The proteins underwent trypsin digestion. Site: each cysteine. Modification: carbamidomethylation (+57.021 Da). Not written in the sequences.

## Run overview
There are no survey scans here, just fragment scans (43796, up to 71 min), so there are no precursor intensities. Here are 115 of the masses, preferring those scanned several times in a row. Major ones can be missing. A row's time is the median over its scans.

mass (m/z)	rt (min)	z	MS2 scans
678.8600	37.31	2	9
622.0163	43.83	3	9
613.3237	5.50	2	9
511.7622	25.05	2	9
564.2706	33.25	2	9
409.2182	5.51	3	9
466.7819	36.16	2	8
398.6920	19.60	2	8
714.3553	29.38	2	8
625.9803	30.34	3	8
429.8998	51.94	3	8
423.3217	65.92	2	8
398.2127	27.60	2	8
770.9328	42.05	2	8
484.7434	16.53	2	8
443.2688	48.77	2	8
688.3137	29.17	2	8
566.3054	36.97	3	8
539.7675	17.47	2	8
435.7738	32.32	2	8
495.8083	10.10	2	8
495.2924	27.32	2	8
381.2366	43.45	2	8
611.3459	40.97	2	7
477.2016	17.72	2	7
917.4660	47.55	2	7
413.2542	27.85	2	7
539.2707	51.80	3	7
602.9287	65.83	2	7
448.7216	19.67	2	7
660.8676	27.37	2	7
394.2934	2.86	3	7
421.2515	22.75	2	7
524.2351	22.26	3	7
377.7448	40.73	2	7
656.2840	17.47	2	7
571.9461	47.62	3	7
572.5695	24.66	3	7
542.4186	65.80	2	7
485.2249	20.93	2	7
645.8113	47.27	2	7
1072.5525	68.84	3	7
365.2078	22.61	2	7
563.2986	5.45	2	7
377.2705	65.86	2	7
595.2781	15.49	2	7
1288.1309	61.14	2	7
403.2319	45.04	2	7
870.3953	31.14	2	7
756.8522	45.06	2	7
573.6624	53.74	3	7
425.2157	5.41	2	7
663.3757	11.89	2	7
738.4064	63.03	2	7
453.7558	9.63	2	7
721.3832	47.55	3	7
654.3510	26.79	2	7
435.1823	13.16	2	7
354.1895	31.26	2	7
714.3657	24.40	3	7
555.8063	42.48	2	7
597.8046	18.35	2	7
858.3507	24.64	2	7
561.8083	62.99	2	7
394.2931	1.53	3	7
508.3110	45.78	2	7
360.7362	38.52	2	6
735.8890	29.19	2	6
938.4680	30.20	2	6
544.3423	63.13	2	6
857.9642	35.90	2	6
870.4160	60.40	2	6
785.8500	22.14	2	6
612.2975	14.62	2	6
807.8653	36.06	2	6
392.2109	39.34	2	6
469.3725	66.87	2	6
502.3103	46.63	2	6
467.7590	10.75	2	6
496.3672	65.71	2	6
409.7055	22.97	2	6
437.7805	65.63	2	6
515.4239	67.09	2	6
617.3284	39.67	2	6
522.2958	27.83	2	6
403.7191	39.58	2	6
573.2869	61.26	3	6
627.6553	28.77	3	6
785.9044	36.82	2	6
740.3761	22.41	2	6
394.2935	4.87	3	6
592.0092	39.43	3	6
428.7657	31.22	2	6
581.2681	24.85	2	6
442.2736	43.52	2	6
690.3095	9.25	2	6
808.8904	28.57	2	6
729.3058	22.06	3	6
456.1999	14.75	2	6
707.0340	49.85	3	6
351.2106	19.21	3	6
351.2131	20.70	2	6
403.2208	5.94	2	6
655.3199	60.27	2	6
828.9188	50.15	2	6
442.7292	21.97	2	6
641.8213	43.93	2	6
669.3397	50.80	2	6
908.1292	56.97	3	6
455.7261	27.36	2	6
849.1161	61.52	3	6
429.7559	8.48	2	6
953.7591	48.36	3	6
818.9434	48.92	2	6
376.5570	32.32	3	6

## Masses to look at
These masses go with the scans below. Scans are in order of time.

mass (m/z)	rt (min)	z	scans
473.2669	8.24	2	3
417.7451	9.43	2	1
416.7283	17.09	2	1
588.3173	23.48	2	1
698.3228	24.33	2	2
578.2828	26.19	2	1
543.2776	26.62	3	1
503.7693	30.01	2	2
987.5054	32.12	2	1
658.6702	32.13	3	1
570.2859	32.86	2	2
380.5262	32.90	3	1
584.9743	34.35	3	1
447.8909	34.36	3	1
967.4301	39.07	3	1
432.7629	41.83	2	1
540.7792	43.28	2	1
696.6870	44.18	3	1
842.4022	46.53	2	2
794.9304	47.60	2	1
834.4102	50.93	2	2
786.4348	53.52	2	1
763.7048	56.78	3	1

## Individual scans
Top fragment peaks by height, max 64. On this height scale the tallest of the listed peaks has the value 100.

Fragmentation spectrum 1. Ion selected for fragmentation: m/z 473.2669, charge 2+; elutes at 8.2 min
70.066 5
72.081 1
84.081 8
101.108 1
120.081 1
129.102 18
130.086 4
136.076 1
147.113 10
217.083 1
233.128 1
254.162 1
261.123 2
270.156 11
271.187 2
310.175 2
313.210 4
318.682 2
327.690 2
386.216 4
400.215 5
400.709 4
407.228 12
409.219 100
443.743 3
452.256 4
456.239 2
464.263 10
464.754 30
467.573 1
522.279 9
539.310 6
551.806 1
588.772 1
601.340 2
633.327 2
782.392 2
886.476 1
Matches:
#1 RRPEPYK, probability 0.55
#2 something unlisted, probability 0.45
Assigned peaks:
70.066  imm(P)
84.081  imm(K-17)
101.108  imm(K)
129.102  y1-18
130.086  y1-17
136.076  imm(Y)
147.113  y1
233.128  int PY-28
254.162  int RP
261.123  int PY
270.156  b4(2+)
310.175  y2
313.210  b2
318.682  b5(2+)
386.216  y6-18(2+)
400.215  b6(2+)
407.228  y3
464.263  precursor-18(2+)
464.754  precursor-17(2+)
522.279  b4-17
539.310  b4
633.327  y5
782.392  b6-17

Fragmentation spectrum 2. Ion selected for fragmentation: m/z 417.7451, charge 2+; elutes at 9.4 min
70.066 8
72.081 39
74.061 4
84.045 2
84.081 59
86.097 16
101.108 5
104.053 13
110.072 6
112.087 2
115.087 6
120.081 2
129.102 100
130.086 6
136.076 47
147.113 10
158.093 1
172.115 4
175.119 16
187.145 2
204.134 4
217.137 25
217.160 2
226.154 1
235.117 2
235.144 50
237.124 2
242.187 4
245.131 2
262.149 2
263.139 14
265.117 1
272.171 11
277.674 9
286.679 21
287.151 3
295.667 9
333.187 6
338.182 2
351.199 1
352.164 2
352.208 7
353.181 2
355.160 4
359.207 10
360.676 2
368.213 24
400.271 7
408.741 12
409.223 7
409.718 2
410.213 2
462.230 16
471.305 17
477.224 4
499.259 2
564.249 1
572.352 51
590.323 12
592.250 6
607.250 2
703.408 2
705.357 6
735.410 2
Matches:
#1 VYTAKPR, probability 0.98
Assigned peaks:
70.066  imm(P)
72.081  imm(V)
74.061  imm(T)
84.081  imm(K-17)
101.108  imm(K)
112.087  imm(R-17)
136.076  imm(Y)
158.093  y1-17
175.119  y1
226.154  int KP
235.144  a2
237.124  int YT-28
245.131  b2-18
263.139  b2
265.117  int YT
272.171  y2
277.674  y5-18(2+)
286.679  y5(2+)
359.207  y6-18(2+)
368.213  y6(2+)
400.271  y3
408.741  precursor-18(2+)
471.305  y4
572.352  y5
735.410  y6

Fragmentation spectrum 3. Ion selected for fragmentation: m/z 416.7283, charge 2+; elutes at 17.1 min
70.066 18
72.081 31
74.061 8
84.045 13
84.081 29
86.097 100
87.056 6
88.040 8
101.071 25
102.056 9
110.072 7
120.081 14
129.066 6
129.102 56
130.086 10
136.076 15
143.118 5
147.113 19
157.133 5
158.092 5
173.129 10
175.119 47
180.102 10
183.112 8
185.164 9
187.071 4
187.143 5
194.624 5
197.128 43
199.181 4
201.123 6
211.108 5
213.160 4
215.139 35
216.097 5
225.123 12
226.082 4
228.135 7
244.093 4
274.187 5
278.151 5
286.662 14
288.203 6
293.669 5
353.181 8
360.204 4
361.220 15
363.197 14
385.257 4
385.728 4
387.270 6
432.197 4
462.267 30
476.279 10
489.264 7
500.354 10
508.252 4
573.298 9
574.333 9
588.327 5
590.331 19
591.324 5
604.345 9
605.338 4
Matches: not identified

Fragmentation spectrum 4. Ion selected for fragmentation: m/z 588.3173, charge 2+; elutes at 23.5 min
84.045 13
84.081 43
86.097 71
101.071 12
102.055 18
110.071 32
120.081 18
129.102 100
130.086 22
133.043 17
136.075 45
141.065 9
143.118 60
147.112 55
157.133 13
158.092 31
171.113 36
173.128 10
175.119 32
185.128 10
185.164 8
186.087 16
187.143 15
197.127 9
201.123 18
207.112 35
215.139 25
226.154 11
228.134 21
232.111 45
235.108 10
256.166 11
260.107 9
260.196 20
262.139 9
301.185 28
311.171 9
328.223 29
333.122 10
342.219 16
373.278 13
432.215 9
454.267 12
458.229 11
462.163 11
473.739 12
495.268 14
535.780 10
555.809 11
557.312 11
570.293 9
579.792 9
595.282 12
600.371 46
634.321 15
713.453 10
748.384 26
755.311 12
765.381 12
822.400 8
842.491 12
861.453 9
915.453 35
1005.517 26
Matches:
#1 NAM[Oxidation]EIPKLDK selected as M+1, probability 0.90
Assigned peaks:
84.045  imm(E-18)
84.081  imm(K-17)
86.097  imm(L/I)
102.055  imm(E)
129.102  y1-18
130.086  y1-17
147.112  y1
158.092  a2
186.087  b2
262.139  y2
333.122  b3
454.267  int PKLD
462.163  b4
495.268  y8(2+)
555.809  precursor-64(2+)
600.371  y5
713.453  y6
842.491  y7

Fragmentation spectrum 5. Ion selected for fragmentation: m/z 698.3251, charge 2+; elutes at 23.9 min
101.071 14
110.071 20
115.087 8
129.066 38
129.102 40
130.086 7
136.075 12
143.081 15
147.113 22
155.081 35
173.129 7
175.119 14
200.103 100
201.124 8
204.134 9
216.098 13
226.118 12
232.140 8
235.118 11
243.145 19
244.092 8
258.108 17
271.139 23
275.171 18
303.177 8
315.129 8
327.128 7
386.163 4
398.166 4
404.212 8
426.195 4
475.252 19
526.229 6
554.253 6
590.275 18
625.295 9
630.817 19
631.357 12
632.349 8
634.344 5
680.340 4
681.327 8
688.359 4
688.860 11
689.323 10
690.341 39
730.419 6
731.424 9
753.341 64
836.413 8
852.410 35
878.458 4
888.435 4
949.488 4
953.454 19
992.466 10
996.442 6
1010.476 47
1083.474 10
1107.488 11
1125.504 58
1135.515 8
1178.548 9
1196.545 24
Matches:
#1 GAAADGTVYDAEGAK, probability 0.99
Assigned peaks:
101.071  a2
115.087  int AA-28
129.066  b2
129.102  y1-18
130.086  y1-17
136.075  imm(Y)
143.081  int AA
147.113  y1
200.103  b3
201.124  y2-17
243.145  a4
244.092  int ADG
258.108  int AAD
271.139  b4
275.171  y3
315.129  int AADG
386.163  b5
404.212  y4
475.252  y5
526.229  b7-18
554.253  y11-18(2+)
590.275  y6
625.295  b8-18
689.323  precursor-18(2+)
753.341  y7
852.410  y8
953.454  y9
992.466  y10-18
1010.476  y10
1107.488  y11-18
1125.504  y11
1196.545  y12

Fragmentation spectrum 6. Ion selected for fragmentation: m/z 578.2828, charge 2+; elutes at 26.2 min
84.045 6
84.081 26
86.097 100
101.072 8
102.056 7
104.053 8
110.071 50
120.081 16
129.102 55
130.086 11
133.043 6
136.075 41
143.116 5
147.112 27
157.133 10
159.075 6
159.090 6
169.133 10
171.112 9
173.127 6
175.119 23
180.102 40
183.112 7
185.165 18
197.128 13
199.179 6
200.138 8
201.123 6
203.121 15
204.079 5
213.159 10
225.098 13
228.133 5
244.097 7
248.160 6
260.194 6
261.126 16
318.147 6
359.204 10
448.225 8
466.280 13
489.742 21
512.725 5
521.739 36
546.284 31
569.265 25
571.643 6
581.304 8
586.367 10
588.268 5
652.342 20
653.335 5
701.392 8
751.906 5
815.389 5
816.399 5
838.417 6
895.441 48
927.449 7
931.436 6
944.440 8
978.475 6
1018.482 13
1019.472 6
Matches:
#1 IM[Oxidation]GWADKYR, probability 0.99
Assigned peaks:
84.081  imm(K-17)
86.097  imm(L/I)
104.053  imm(M)
136.075  imm(Y)
159.090  imm(W)
175.119  y1
197.128  b2-64
261.126  b2
318.147  b3
448.225  y7(2+)
466.280  y3
489.742  y8-64(2+)
521.739  y8(2+)
546.284  precursor-64(2+)
581.304  y4
652.342  y5
838.417  y6
895.441  y7
978.475  y8-64

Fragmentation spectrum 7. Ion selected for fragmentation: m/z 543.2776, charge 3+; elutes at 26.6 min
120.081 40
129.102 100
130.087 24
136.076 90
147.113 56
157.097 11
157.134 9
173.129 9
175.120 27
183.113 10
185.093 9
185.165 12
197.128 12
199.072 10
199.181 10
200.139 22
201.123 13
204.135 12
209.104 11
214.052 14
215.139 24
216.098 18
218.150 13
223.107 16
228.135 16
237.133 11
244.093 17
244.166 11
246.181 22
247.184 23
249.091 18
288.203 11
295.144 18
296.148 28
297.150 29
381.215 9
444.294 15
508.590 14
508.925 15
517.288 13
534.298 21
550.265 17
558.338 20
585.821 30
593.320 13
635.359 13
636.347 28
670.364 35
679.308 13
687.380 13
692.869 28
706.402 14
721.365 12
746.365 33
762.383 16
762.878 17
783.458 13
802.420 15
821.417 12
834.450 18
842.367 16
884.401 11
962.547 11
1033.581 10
Matches:
#1 NEDVHAKFENGVLR, probability 0.99
Assigned peaks:
120.081  imm(F)
175.120  y1
216.098  a2
244.093  b2
288.203  y2
444.294  y4
517.288  y9(2+)
558.338  y5
585.821  y10(2+)
635.359  y11(2+)
687.380  y6
692.869  y12(2+)
834.450  y7
962.547  y8
1033.581  y9

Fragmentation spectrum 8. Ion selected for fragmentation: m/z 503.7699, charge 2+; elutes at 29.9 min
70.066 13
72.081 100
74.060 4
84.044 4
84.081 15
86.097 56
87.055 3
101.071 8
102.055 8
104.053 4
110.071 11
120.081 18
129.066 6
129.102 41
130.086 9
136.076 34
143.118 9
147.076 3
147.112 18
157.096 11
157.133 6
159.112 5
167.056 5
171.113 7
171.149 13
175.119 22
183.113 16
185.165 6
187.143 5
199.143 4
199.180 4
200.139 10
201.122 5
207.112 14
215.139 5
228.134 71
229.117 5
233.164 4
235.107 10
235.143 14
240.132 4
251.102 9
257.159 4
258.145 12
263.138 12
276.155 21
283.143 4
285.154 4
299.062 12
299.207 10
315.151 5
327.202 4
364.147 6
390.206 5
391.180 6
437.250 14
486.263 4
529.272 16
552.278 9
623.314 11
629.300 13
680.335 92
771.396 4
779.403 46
Matches:
#1 AGVVGADYVR, probability 0.99
Assigned peaks:
72.081  imm(V)
101.071  a2
129.066  b2
129.102  int GV-28
136.076  imm(Y)
157.096  int GV
171.149  int VV-28
175.119  y1
199.143  int VV
200.139  a3
228.134  b3
235.143  int YV-28
257.159  y2-17
263.138  int YV
299.207  a4
327.202  b4
390.206  y7(2+)
437.250  y3
552.278  y4
623.314  y5
680.335  y6
779.403  y7

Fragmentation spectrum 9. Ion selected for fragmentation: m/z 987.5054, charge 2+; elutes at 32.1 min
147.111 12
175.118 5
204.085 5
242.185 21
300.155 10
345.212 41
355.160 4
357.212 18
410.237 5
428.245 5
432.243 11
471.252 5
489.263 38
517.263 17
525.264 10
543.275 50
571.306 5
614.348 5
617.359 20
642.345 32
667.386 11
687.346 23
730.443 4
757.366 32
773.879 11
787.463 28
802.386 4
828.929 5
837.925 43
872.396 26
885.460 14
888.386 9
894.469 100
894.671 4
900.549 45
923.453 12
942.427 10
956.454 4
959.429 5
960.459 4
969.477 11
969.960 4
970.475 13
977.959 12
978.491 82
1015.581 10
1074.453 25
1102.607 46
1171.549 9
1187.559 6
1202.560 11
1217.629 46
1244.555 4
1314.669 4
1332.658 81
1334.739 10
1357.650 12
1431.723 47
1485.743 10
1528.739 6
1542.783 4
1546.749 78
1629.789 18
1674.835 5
Matches:
#1 ADLKDVDDSDLGLKGSPTK, probability 0.99
Assigned peaks:
147.111  y1
242.185  int LK
300.155  b3
345.212  y3
357.212  int DLK
410.237  b4-18
428.245  b4
432.243  y4
471.252  y5-18
489.263  y5
525.264  b5-18
543.275  b5
614.348  a6
617.359  y6
642.345  b6
730.443  y7
757.366  b7
773.879  y15(2+)
787.463  y8
828.929  y16-18(2+)
837.925  y16(2+)
872.396  b8
885.460  y17-18(2+)
894.469  y17(2+)
900.549  y9
959.429  b9
978.491  precursor-18(2+)
1015.581  y10
1074.453  b10
1102.607  y11
1217.629  y12
1244.555  b12
1332.658  y13
1357.650  b13
1431.723  y14
1485.743  b14
1528.739  y15-18
1546.749  y15
1629.789  b16
1674.835  y16

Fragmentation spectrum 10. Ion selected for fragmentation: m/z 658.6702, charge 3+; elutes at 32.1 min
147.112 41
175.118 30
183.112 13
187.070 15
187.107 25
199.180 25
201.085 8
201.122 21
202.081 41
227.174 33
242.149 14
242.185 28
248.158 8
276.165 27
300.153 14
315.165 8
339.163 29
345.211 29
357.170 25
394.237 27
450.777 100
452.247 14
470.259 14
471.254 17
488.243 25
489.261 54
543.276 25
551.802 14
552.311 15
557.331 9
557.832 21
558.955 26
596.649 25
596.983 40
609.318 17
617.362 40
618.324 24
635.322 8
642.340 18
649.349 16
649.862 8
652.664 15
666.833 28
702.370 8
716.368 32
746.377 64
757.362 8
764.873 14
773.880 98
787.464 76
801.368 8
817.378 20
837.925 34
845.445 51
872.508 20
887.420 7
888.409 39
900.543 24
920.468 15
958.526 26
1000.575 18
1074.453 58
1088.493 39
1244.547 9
The same neutral mass as scan 9, at another charge and at about the same time. Shared peaks include that scan's y1, y3, y5, y6, y8, y9, y15(2+) and y16(2+).
Matches:
#1 ADLKDVDDSDLGLKGSPTK, probability 0.99
Assigned peaks:
147.112  y1
187.070  b2
242.185  int LK
248.158  y2
300.153  b3
345.211  y3
394.237  y8(2+)
450.777  y9(2+)
471.254  y5-18
489.261  y5
543.276  b5
551.802  y11(2+)
558.955  y16(3+)
596.649  y17(3+)
596.983  y17(3+) iso1
609.318  y12(2+)
617.362  y6
642.340  b6
652.664  precursor-18(3+)
666.833  y13(2+)
716.368  y14(2+)
757.362  b7
764.873  y15-18(2+)
773.880  y15(2+)
787.464  y8
837.925  y16(2+)
900.543  y9
1074.453  b10
1244.547  b12

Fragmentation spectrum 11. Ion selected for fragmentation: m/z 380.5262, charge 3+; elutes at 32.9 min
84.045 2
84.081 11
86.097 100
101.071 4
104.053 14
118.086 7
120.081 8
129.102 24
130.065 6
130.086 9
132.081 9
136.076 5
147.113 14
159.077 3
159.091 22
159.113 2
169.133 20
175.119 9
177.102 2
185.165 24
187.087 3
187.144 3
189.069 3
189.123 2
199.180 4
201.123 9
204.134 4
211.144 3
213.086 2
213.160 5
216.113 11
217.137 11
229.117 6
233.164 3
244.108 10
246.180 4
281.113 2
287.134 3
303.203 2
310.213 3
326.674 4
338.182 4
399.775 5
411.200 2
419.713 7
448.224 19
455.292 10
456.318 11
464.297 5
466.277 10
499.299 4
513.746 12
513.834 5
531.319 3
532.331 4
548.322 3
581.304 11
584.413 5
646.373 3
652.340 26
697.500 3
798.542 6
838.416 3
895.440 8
Relative to scan 6, this peptide measures about 15.99 Da lighter. Shared peaks include scan 6's y1, y3, y4, y5, y6, y7 and y7(2+). Moved by the same mass, divided by the ion's charge: that scan's y8(2+) to 513.746.
Matches:
#1 IMGWADKYR, probability 0.99
Assigned peaks:
84.081  imm(K-17)
86.097  imm(L/I)
104.053  imm(M)
136.076  imm(Y)
159.091  imm(W)
175.119  y1
189.069  int MG
216.113  int GW-28
217.137  a2
244.108  int GW
326.674  y5(2+)
338.182  y2
411.200  y6-17(2+)
419.713  y6(2+)
448.224  y7(2+)
466.277  y3
513.746  y8(2+)
581.304  y4
652.340  y5
838.416  y6
895.440  y7

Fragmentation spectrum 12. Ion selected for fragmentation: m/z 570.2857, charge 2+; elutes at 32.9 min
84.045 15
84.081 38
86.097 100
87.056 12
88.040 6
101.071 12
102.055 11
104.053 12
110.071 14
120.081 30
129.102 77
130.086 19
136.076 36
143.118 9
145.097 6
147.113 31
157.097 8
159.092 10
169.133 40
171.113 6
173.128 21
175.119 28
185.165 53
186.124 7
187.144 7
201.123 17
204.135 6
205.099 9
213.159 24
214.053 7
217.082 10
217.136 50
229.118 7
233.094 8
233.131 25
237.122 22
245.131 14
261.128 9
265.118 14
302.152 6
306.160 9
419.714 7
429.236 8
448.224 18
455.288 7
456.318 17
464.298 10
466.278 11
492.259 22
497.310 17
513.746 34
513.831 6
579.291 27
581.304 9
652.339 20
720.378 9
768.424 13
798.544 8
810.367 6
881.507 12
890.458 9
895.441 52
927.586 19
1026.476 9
Same neutral mass as scan 11, at another charge and at about the same time. Shared peaks include that scan's y1, y3, y4, y5, y6(2+), y7, y7(2+) and y8(2+).
Matches:
#1 IMGWADKYR, probability 0.99
Assigned peaks:
84.081  imm(K-17)
86.097  imm(L/I)
88.040  imm(D)
104.053  imm(M)
136.076  imm(Y)
159.092  imm(W)
175.119  y1
217.136  a2
245.131  b2
302.152  b3
419.714  y6(2+)
448.224  y7(2+)
466.278  y3
513.746  y8(2+)
581.304  y4
652.339  y5
895.441  y7
1026.476  y8

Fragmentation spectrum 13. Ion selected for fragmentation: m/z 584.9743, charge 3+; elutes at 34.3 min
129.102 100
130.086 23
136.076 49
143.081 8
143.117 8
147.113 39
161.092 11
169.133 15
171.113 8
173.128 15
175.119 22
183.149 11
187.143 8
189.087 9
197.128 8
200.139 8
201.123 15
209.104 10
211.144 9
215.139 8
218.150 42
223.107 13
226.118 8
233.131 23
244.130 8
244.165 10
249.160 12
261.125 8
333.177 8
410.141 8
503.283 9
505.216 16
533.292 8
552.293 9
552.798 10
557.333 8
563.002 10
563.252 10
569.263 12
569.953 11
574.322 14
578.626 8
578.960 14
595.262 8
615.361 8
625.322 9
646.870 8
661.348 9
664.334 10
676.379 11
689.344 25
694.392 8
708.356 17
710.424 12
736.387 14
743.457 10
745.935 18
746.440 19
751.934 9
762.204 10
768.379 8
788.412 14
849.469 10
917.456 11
Matches:
#1 STDKYIKEVDAAVDAK, probability 0.99
Assigned peaks:
129.102  y1-18
130.086  y1-17
136.076  imm(Y)
147.113  y1
161.092  a2
189.087  b2
200.139  y2-18
201.123  y2-17
218.150  y2
333.177  y3
503.283  y5
574.322  y6
689.344  y7
708.356  b6
768.379  b14(2+)
788.412  y8
917.456  y9

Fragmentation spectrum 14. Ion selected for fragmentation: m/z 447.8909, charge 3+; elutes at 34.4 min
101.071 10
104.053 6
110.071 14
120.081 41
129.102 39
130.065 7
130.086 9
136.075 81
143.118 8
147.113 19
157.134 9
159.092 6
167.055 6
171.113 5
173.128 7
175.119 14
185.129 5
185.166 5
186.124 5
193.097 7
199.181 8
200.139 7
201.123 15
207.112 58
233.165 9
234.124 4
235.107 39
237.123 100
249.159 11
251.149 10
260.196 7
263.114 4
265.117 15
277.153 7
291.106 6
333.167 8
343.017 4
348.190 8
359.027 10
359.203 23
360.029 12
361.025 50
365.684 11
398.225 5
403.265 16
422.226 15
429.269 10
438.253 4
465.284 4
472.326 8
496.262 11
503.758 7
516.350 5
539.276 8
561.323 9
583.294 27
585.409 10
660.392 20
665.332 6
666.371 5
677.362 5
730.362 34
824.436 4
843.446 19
Matches:
#1 TYAYLFSHPSR, probability 0.99
Assigned peaks:
110.071  imm(H)
120.081  imm(F)
136.075  imm(Y)
175.119  y1
207.112  int YA-28
235.107  int YA
237.123  a2
249.159  int YL-28
265.117  b2
277.153  int YL
348.190  int AYL
359.203  y3
365.684  y6(2+)
422.226  y7(2+)
496.262  y4
503.758  y8(2+)
539.276  y9(2+)
583.294  y5
730.362  y6
843.446  y7

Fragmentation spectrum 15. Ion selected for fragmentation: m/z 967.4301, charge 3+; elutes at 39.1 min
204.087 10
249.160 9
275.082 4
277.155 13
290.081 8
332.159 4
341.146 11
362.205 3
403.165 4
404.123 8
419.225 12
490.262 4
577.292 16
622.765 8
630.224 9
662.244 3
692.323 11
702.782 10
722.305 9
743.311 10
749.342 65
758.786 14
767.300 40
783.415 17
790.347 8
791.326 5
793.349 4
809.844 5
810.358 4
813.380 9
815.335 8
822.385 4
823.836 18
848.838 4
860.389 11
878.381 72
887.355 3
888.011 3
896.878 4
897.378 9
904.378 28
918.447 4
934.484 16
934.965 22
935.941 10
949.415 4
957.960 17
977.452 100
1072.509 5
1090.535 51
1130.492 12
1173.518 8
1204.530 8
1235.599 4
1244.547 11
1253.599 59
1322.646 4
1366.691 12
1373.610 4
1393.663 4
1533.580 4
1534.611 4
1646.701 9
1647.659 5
Matches:
#1 LADCSDKNPENCEIYIVEGDSAGGSAK selected as M+1, probability 0.99
Assigned peaks:
249.160  int IY-28
275.082  int NC
277.155  int IY
290.081  int CE
341.146  int NPE
362.205  y4
403.165  int CEI
404.123  int ENC
419.225  y5
490.262  y6
577.292  y7
622.765  b11(2+)
662.244  b6
692.323  y8
702.782  b12(2+)
749.342  y9
758.786  b13-17(2+)
767.300  b13(2+)
790.347  b7
815.335  b14-17(2+)
823.836  b14(2+)
860.389  y10-18
878.381  y10
887.355  b8-17
896.878  b15-17(2+)
897.378  b15-17(2+) iso1
904.378  b8
977.452  y11
1072.509  y12-18
1090.535  y12
1130.492  b10
1235.599  y13-18
1253.599  y13
1366.691  y14
1533.580  b13
1646.701  b14

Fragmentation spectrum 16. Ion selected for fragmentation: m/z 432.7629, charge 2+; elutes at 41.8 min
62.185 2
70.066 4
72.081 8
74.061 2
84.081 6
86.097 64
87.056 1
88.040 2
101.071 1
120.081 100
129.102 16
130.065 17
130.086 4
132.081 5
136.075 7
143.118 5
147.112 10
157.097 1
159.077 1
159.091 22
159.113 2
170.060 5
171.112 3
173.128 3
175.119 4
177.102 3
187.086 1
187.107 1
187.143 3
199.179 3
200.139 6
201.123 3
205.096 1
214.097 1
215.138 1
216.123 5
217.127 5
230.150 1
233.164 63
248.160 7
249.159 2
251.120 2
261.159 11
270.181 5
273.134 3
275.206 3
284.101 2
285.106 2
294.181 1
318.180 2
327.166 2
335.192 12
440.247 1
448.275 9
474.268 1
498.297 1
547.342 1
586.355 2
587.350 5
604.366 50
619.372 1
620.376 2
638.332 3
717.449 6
Matches:
#1 FLGVLSTK, probability 0.99
Assigned peaks:
72.081  imm(V)
74.061  imm(T)
84.081  imm(K-17)
86.097  imm(L/I)
120.081  imm(F)
129.102  y1-18
130.086  y1-17
143.118  int LG-28
147.112  y1
157.097  int GV
171.112  int LG
173.128  int LS-28
201.123  int LS
230.150  y2-18
233.164  a2
248.160  y2
261.159  b2
270.181  int LGV
318.180  b3
335.192  y3
448.275  y4
547.342  y5
586.355  y6-18
604.366  y6
717.449  y7

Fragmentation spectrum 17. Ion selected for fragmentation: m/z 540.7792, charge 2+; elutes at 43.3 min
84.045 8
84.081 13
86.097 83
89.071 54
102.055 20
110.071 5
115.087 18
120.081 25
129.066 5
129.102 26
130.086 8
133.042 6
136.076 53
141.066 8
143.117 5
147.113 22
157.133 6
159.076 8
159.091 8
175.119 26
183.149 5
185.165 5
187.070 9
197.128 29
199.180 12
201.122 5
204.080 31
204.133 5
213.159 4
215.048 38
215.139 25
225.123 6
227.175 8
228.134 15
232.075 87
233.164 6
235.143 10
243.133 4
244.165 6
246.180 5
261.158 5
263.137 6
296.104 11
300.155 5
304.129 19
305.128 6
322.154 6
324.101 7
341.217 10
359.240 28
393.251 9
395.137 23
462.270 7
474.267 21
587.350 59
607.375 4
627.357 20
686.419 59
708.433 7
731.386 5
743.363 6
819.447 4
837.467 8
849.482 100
Matches:
#1 ACYVLDAIR, probability 0.99
Assigned peaks:
86.097  imm(L/I)
133.042  imm(C(cam))
136.076  imm(Y)
159.076  int DA-28
175.119  y1
185.165  int VL-28
187.070  int DA
204.080  a2
213.159  int VL
232.075  b2
235.143  int YV-28
263.137  int YV
296.104  int CY-28
300.155  int LDA
324.101  int CY
359.240  y3
395.137  b3
474.267  y4
587.350  y5
686.419  y6
849.482  y7

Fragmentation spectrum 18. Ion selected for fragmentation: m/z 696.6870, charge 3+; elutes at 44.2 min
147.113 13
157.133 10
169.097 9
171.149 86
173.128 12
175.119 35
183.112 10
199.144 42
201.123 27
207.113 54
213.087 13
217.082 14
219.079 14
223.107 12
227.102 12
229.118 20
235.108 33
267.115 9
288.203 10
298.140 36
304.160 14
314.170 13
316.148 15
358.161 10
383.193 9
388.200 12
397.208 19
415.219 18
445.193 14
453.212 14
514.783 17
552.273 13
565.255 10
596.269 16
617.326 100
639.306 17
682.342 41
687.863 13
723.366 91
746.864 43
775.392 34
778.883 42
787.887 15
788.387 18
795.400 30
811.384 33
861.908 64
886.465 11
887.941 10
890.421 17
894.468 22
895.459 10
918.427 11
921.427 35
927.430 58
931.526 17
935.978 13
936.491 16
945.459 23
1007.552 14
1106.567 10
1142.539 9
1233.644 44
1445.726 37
Matches:
#1 VVDTVEPDPELVAKYEER, probability 0.99
Assigned peaks:
171.149  a2
173.128  int TV-28
175.119  y1
183.112  int TV-18
199.144  b2
201.123  int TV
213.087  int PD
217.082  int DT
227.102  int EP
229.118  int VE
298.140  int VDT-18
304.160  y2
314.170  b3
316.148  int VDT
397.208  b4-18
415.219  b4
445.193  int DTVE
596.269  y4
617.326  y10(2+)
723.366  y12(2+)
778.883  y13-18(2+)
787.887  y13(2+)
788.387  y13(2+) iso1
795.400  y6
887.941  y15(2+)
894.468  y7
945.459  y16(2+)
1007.552  y8
1233.644  y10
1445.726  y12

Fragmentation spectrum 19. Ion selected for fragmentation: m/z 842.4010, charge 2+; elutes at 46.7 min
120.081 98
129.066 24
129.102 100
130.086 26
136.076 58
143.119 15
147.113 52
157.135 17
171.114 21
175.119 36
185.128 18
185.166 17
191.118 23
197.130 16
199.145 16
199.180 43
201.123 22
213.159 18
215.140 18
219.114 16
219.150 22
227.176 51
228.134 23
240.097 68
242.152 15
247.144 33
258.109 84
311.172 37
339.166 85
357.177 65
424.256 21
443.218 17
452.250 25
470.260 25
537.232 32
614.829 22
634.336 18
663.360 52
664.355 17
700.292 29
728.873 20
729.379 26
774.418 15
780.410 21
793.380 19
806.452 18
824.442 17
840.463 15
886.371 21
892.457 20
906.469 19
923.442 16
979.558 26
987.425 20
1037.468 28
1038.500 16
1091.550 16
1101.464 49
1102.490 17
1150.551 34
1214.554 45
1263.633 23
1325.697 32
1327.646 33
Matches:
#1 EQVIINTWYGGEM[Oxidation]K, probability 0.90
Assigned peaks:
129.102  y1-18
130.086  y1-17
136.076  imm(Y)
147.113  y1
240.097  b2-18
258.109  b2
339.166  b3-18
357.177  b3
452.250  b4-18
470.260  b4
537.232  y5
700.292  y6
886.371  y7
987.425  y8
1037.468  y9-64
1101.464  y9
1150.551  y10-64
1214.554  y10
1263.633  y11-64
1327.646  y11

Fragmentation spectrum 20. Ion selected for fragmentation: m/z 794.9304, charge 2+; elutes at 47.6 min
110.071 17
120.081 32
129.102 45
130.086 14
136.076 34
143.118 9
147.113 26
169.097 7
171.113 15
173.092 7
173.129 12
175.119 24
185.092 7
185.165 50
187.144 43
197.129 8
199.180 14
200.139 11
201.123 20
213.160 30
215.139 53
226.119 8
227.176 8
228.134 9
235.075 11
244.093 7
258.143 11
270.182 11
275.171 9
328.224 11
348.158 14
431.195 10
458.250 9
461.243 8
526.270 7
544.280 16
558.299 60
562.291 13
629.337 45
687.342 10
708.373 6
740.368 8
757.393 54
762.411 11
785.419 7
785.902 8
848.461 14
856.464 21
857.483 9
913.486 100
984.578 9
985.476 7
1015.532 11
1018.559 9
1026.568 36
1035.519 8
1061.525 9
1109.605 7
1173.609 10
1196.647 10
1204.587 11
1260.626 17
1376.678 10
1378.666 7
Matches:
#1 TLLSM[Oxidation]IGVQAPANTR selected as M+1, probability 0.99
Assigned peaks:
143.118  int IG-28
169.097  int AP
171.113  int IG
173.129  int LS-28
175.119  y1
187.144  a2
197.129  b2-18
199.180  int LL-28
200.139  int VQ-28
201.123  int LS
215.139  b2
227.176  int LL
228.134  int VQ
235.075  int SM[Oxidation]
270.182  int IGV
328.224  b3
348.158  int LSM[Oxidation]
461.243  y4
544.280  b5-18
558.299  y5
562.291  b5
629.337  y6
740.368  y7-17
757.393  y7
785.419  precursor-18(2+)
856.464  y8
913.486  y9
1026.568  y10
1109.605  b11-18
1173.609  y11
1260.626  y12

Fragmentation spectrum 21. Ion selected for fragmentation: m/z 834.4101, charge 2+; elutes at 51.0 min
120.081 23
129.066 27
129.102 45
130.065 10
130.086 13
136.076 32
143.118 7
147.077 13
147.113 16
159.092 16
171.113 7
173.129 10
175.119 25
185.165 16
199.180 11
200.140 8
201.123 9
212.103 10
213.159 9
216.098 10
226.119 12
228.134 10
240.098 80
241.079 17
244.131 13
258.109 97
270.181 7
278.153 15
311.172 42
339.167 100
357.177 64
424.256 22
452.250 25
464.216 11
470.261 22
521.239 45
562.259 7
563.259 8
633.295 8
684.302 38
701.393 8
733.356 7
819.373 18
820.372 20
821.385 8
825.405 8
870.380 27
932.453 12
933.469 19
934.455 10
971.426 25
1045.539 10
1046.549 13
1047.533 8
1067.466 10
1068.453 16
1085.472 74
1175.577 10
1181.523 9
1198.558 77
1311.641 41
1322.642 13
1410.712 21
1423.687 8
Compared with scan 19, this peptide measures about 15.98 Da lighter. The peaks in common include scan 19's b2, b3, b4 and y1. Moved by the same mass: that scan's y5 to 521.239, y6 to 684.302, y7 to 870.380, y8 to 971.426, y9 to 1085.472.
Matches:
#1 EQVIINTWYGGEMK, probability 0.99
Assigned peaks:
129.102  y1-18
130.086  y1-17
136.076  imm(Y)
147.113  y1
159.092  imm(W)
185.165  int VI-28
200.140  int QV-28
213.159  int VI
216.098  int NT
228.134  int QV
240.098  b2-18
241.079  b2-17
258.109  b2
278.153  y2
339.167  b3-18
357.177  b3
452.250  b4-18
464.216  y4
470.261  b4
521.239  y5
684.302  y6
825.405  precursor-18(2+)
870.380  y7
971.426  y8
1067.466  y9-18
1068.453  y9-17
1085.472  y9
1181.523  y10-17
1198.558  y10
1311.641  y11
1410.712  y12

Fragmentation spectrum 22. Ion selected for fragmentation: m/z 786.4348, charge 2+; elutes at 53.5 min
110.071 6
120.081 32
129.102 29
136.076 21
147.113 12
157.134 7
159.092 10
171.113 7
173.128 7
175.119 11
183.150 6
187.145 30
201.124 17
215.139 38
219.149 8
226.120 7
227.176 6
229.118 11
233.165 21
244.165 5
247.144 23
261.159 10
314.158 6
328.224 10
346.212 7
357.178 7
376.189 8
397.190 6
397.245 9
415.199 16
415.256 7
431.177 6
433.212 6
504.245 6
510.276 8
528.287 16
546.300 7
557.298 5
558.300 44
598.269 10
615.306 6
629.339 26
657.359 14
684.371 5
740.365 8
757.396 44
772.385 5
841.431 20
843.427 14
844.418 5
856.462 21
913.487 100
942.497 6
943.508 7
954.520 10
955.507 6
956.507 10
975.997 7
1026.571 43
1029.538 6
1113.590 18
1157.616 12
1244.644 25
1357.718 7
Matches:
#1 TLLSMIGVQAPANTR, probability 0.99
Assigned peaks:
171.113  int IG
173.128  int LS-28
175.119  y1
187.145  a2
201.124  int LS
215.139  b2
227.176  int LL
328.224  b3
397.245  b4-18
415.256  b4
528.287  b5-18
546.300  b5
558.300  y5
629.339  y6
740.365  y7-17
757.396  y7
856.462  y8
913.487  y9
1026.571  y10
1157.616  y11
1244.644  y12
1357.718  y13

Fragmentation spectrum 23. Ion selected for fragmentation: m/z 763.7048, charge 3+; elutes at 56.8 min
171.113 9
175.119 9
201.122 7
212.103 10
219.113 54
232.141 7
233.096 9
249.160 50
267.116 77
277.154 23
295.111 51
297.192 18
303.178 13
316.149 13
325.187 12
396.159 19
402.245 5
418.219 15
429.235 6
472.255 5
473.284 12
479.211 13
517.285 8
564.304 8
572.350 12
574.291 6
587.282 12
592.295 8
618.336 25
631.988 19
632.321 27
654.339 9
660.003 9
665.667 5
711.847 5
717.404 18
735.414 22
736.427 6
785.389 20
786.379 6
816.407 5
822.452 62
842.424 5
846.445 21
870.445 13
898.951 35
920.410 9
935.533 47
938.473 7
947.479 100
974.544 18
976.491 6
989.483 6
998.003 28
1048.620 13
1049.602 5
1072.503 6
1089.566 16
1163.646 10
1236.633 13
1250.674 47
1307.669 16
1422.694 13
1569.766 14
Matches:
#1 YMTPGGIFDAFDKEVTVWGR, probability 0.99
Assigned peaks:
171.113  int GI
175.119  y1
201.122  int VT
212.103  int PGG
219.113  int AF
232.141  y2
233.096  int MT
267.116  a2
295.111  b2
325.187  int PGGI
396.159  b3
418.219  y3
429.235  int EVTV
472.255  int PGGIF
517.285  y4
587.282  int PGGIFD
618.336  y5
631.988  y17(3+)
632.321  y17(3+) iso1
654.339  y11(2+)
665.667  y18(3+)
711.847  y12(2+)
717.404  y6
785.389  y13(2+)
846.445  y7
870.445  y15(2+)
898.951  y16(2+)
938.473  y17-18(2+)
947.479  y17(2+)
974.544  y8
989.483  y18-17(2+)
998.003  y18(2+)
1089.566  y9
1236.633  y10
1307.669  y11
1422.694  y12
1569.766  y13

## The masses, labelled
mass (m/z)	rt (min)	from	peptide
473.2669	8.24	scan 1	RRPEPYK (uncertain)
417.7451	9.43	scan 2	VYTAKPR
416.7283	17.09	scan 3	unlabelled
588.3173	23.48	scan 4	NAM[Oxidation]EIPKLDK selected as M+1
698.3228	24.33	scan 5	GAAADGTVYDAEGAK
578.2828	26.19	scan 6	IM[Oxidation]GWADKYR
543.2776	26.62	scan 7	NEDVHAKFENGVLR
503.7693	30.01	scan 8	AGVVGADYVR
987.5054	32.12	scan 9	ADLKDVDDSDLGLKGSPTK
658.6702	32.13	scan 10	ADLKDVDDSDLGLKGSPTK
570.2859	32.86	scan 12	IMGWADKYR
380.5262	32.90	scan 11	IMGWADKYR
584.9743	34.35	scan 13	STDKYIKEVDAAVDAK
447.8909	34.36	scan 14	TYAYLFSHPSR
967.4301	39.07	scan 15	LADCSDKNPENCEIYIVEGDSAGGSAK selected as M+1
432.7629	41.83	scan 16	FLGVLSTK
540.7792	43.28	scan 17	ACYVLDAIR
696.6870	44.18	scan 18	VVDTVEPDPELVAKYEER
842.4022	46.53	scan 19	EQVIINTWYGGEM[Oxidation]K
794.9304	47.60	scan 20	TLLSM[Oxidation]IGVQAPANTR selected as M+1
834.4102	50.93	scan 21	EQVIINTWYGGEMK
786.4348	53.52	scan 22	TLLSMIGVQAPANTR
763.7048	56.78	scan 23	YMTPGGIFDAFDKEVTVWGR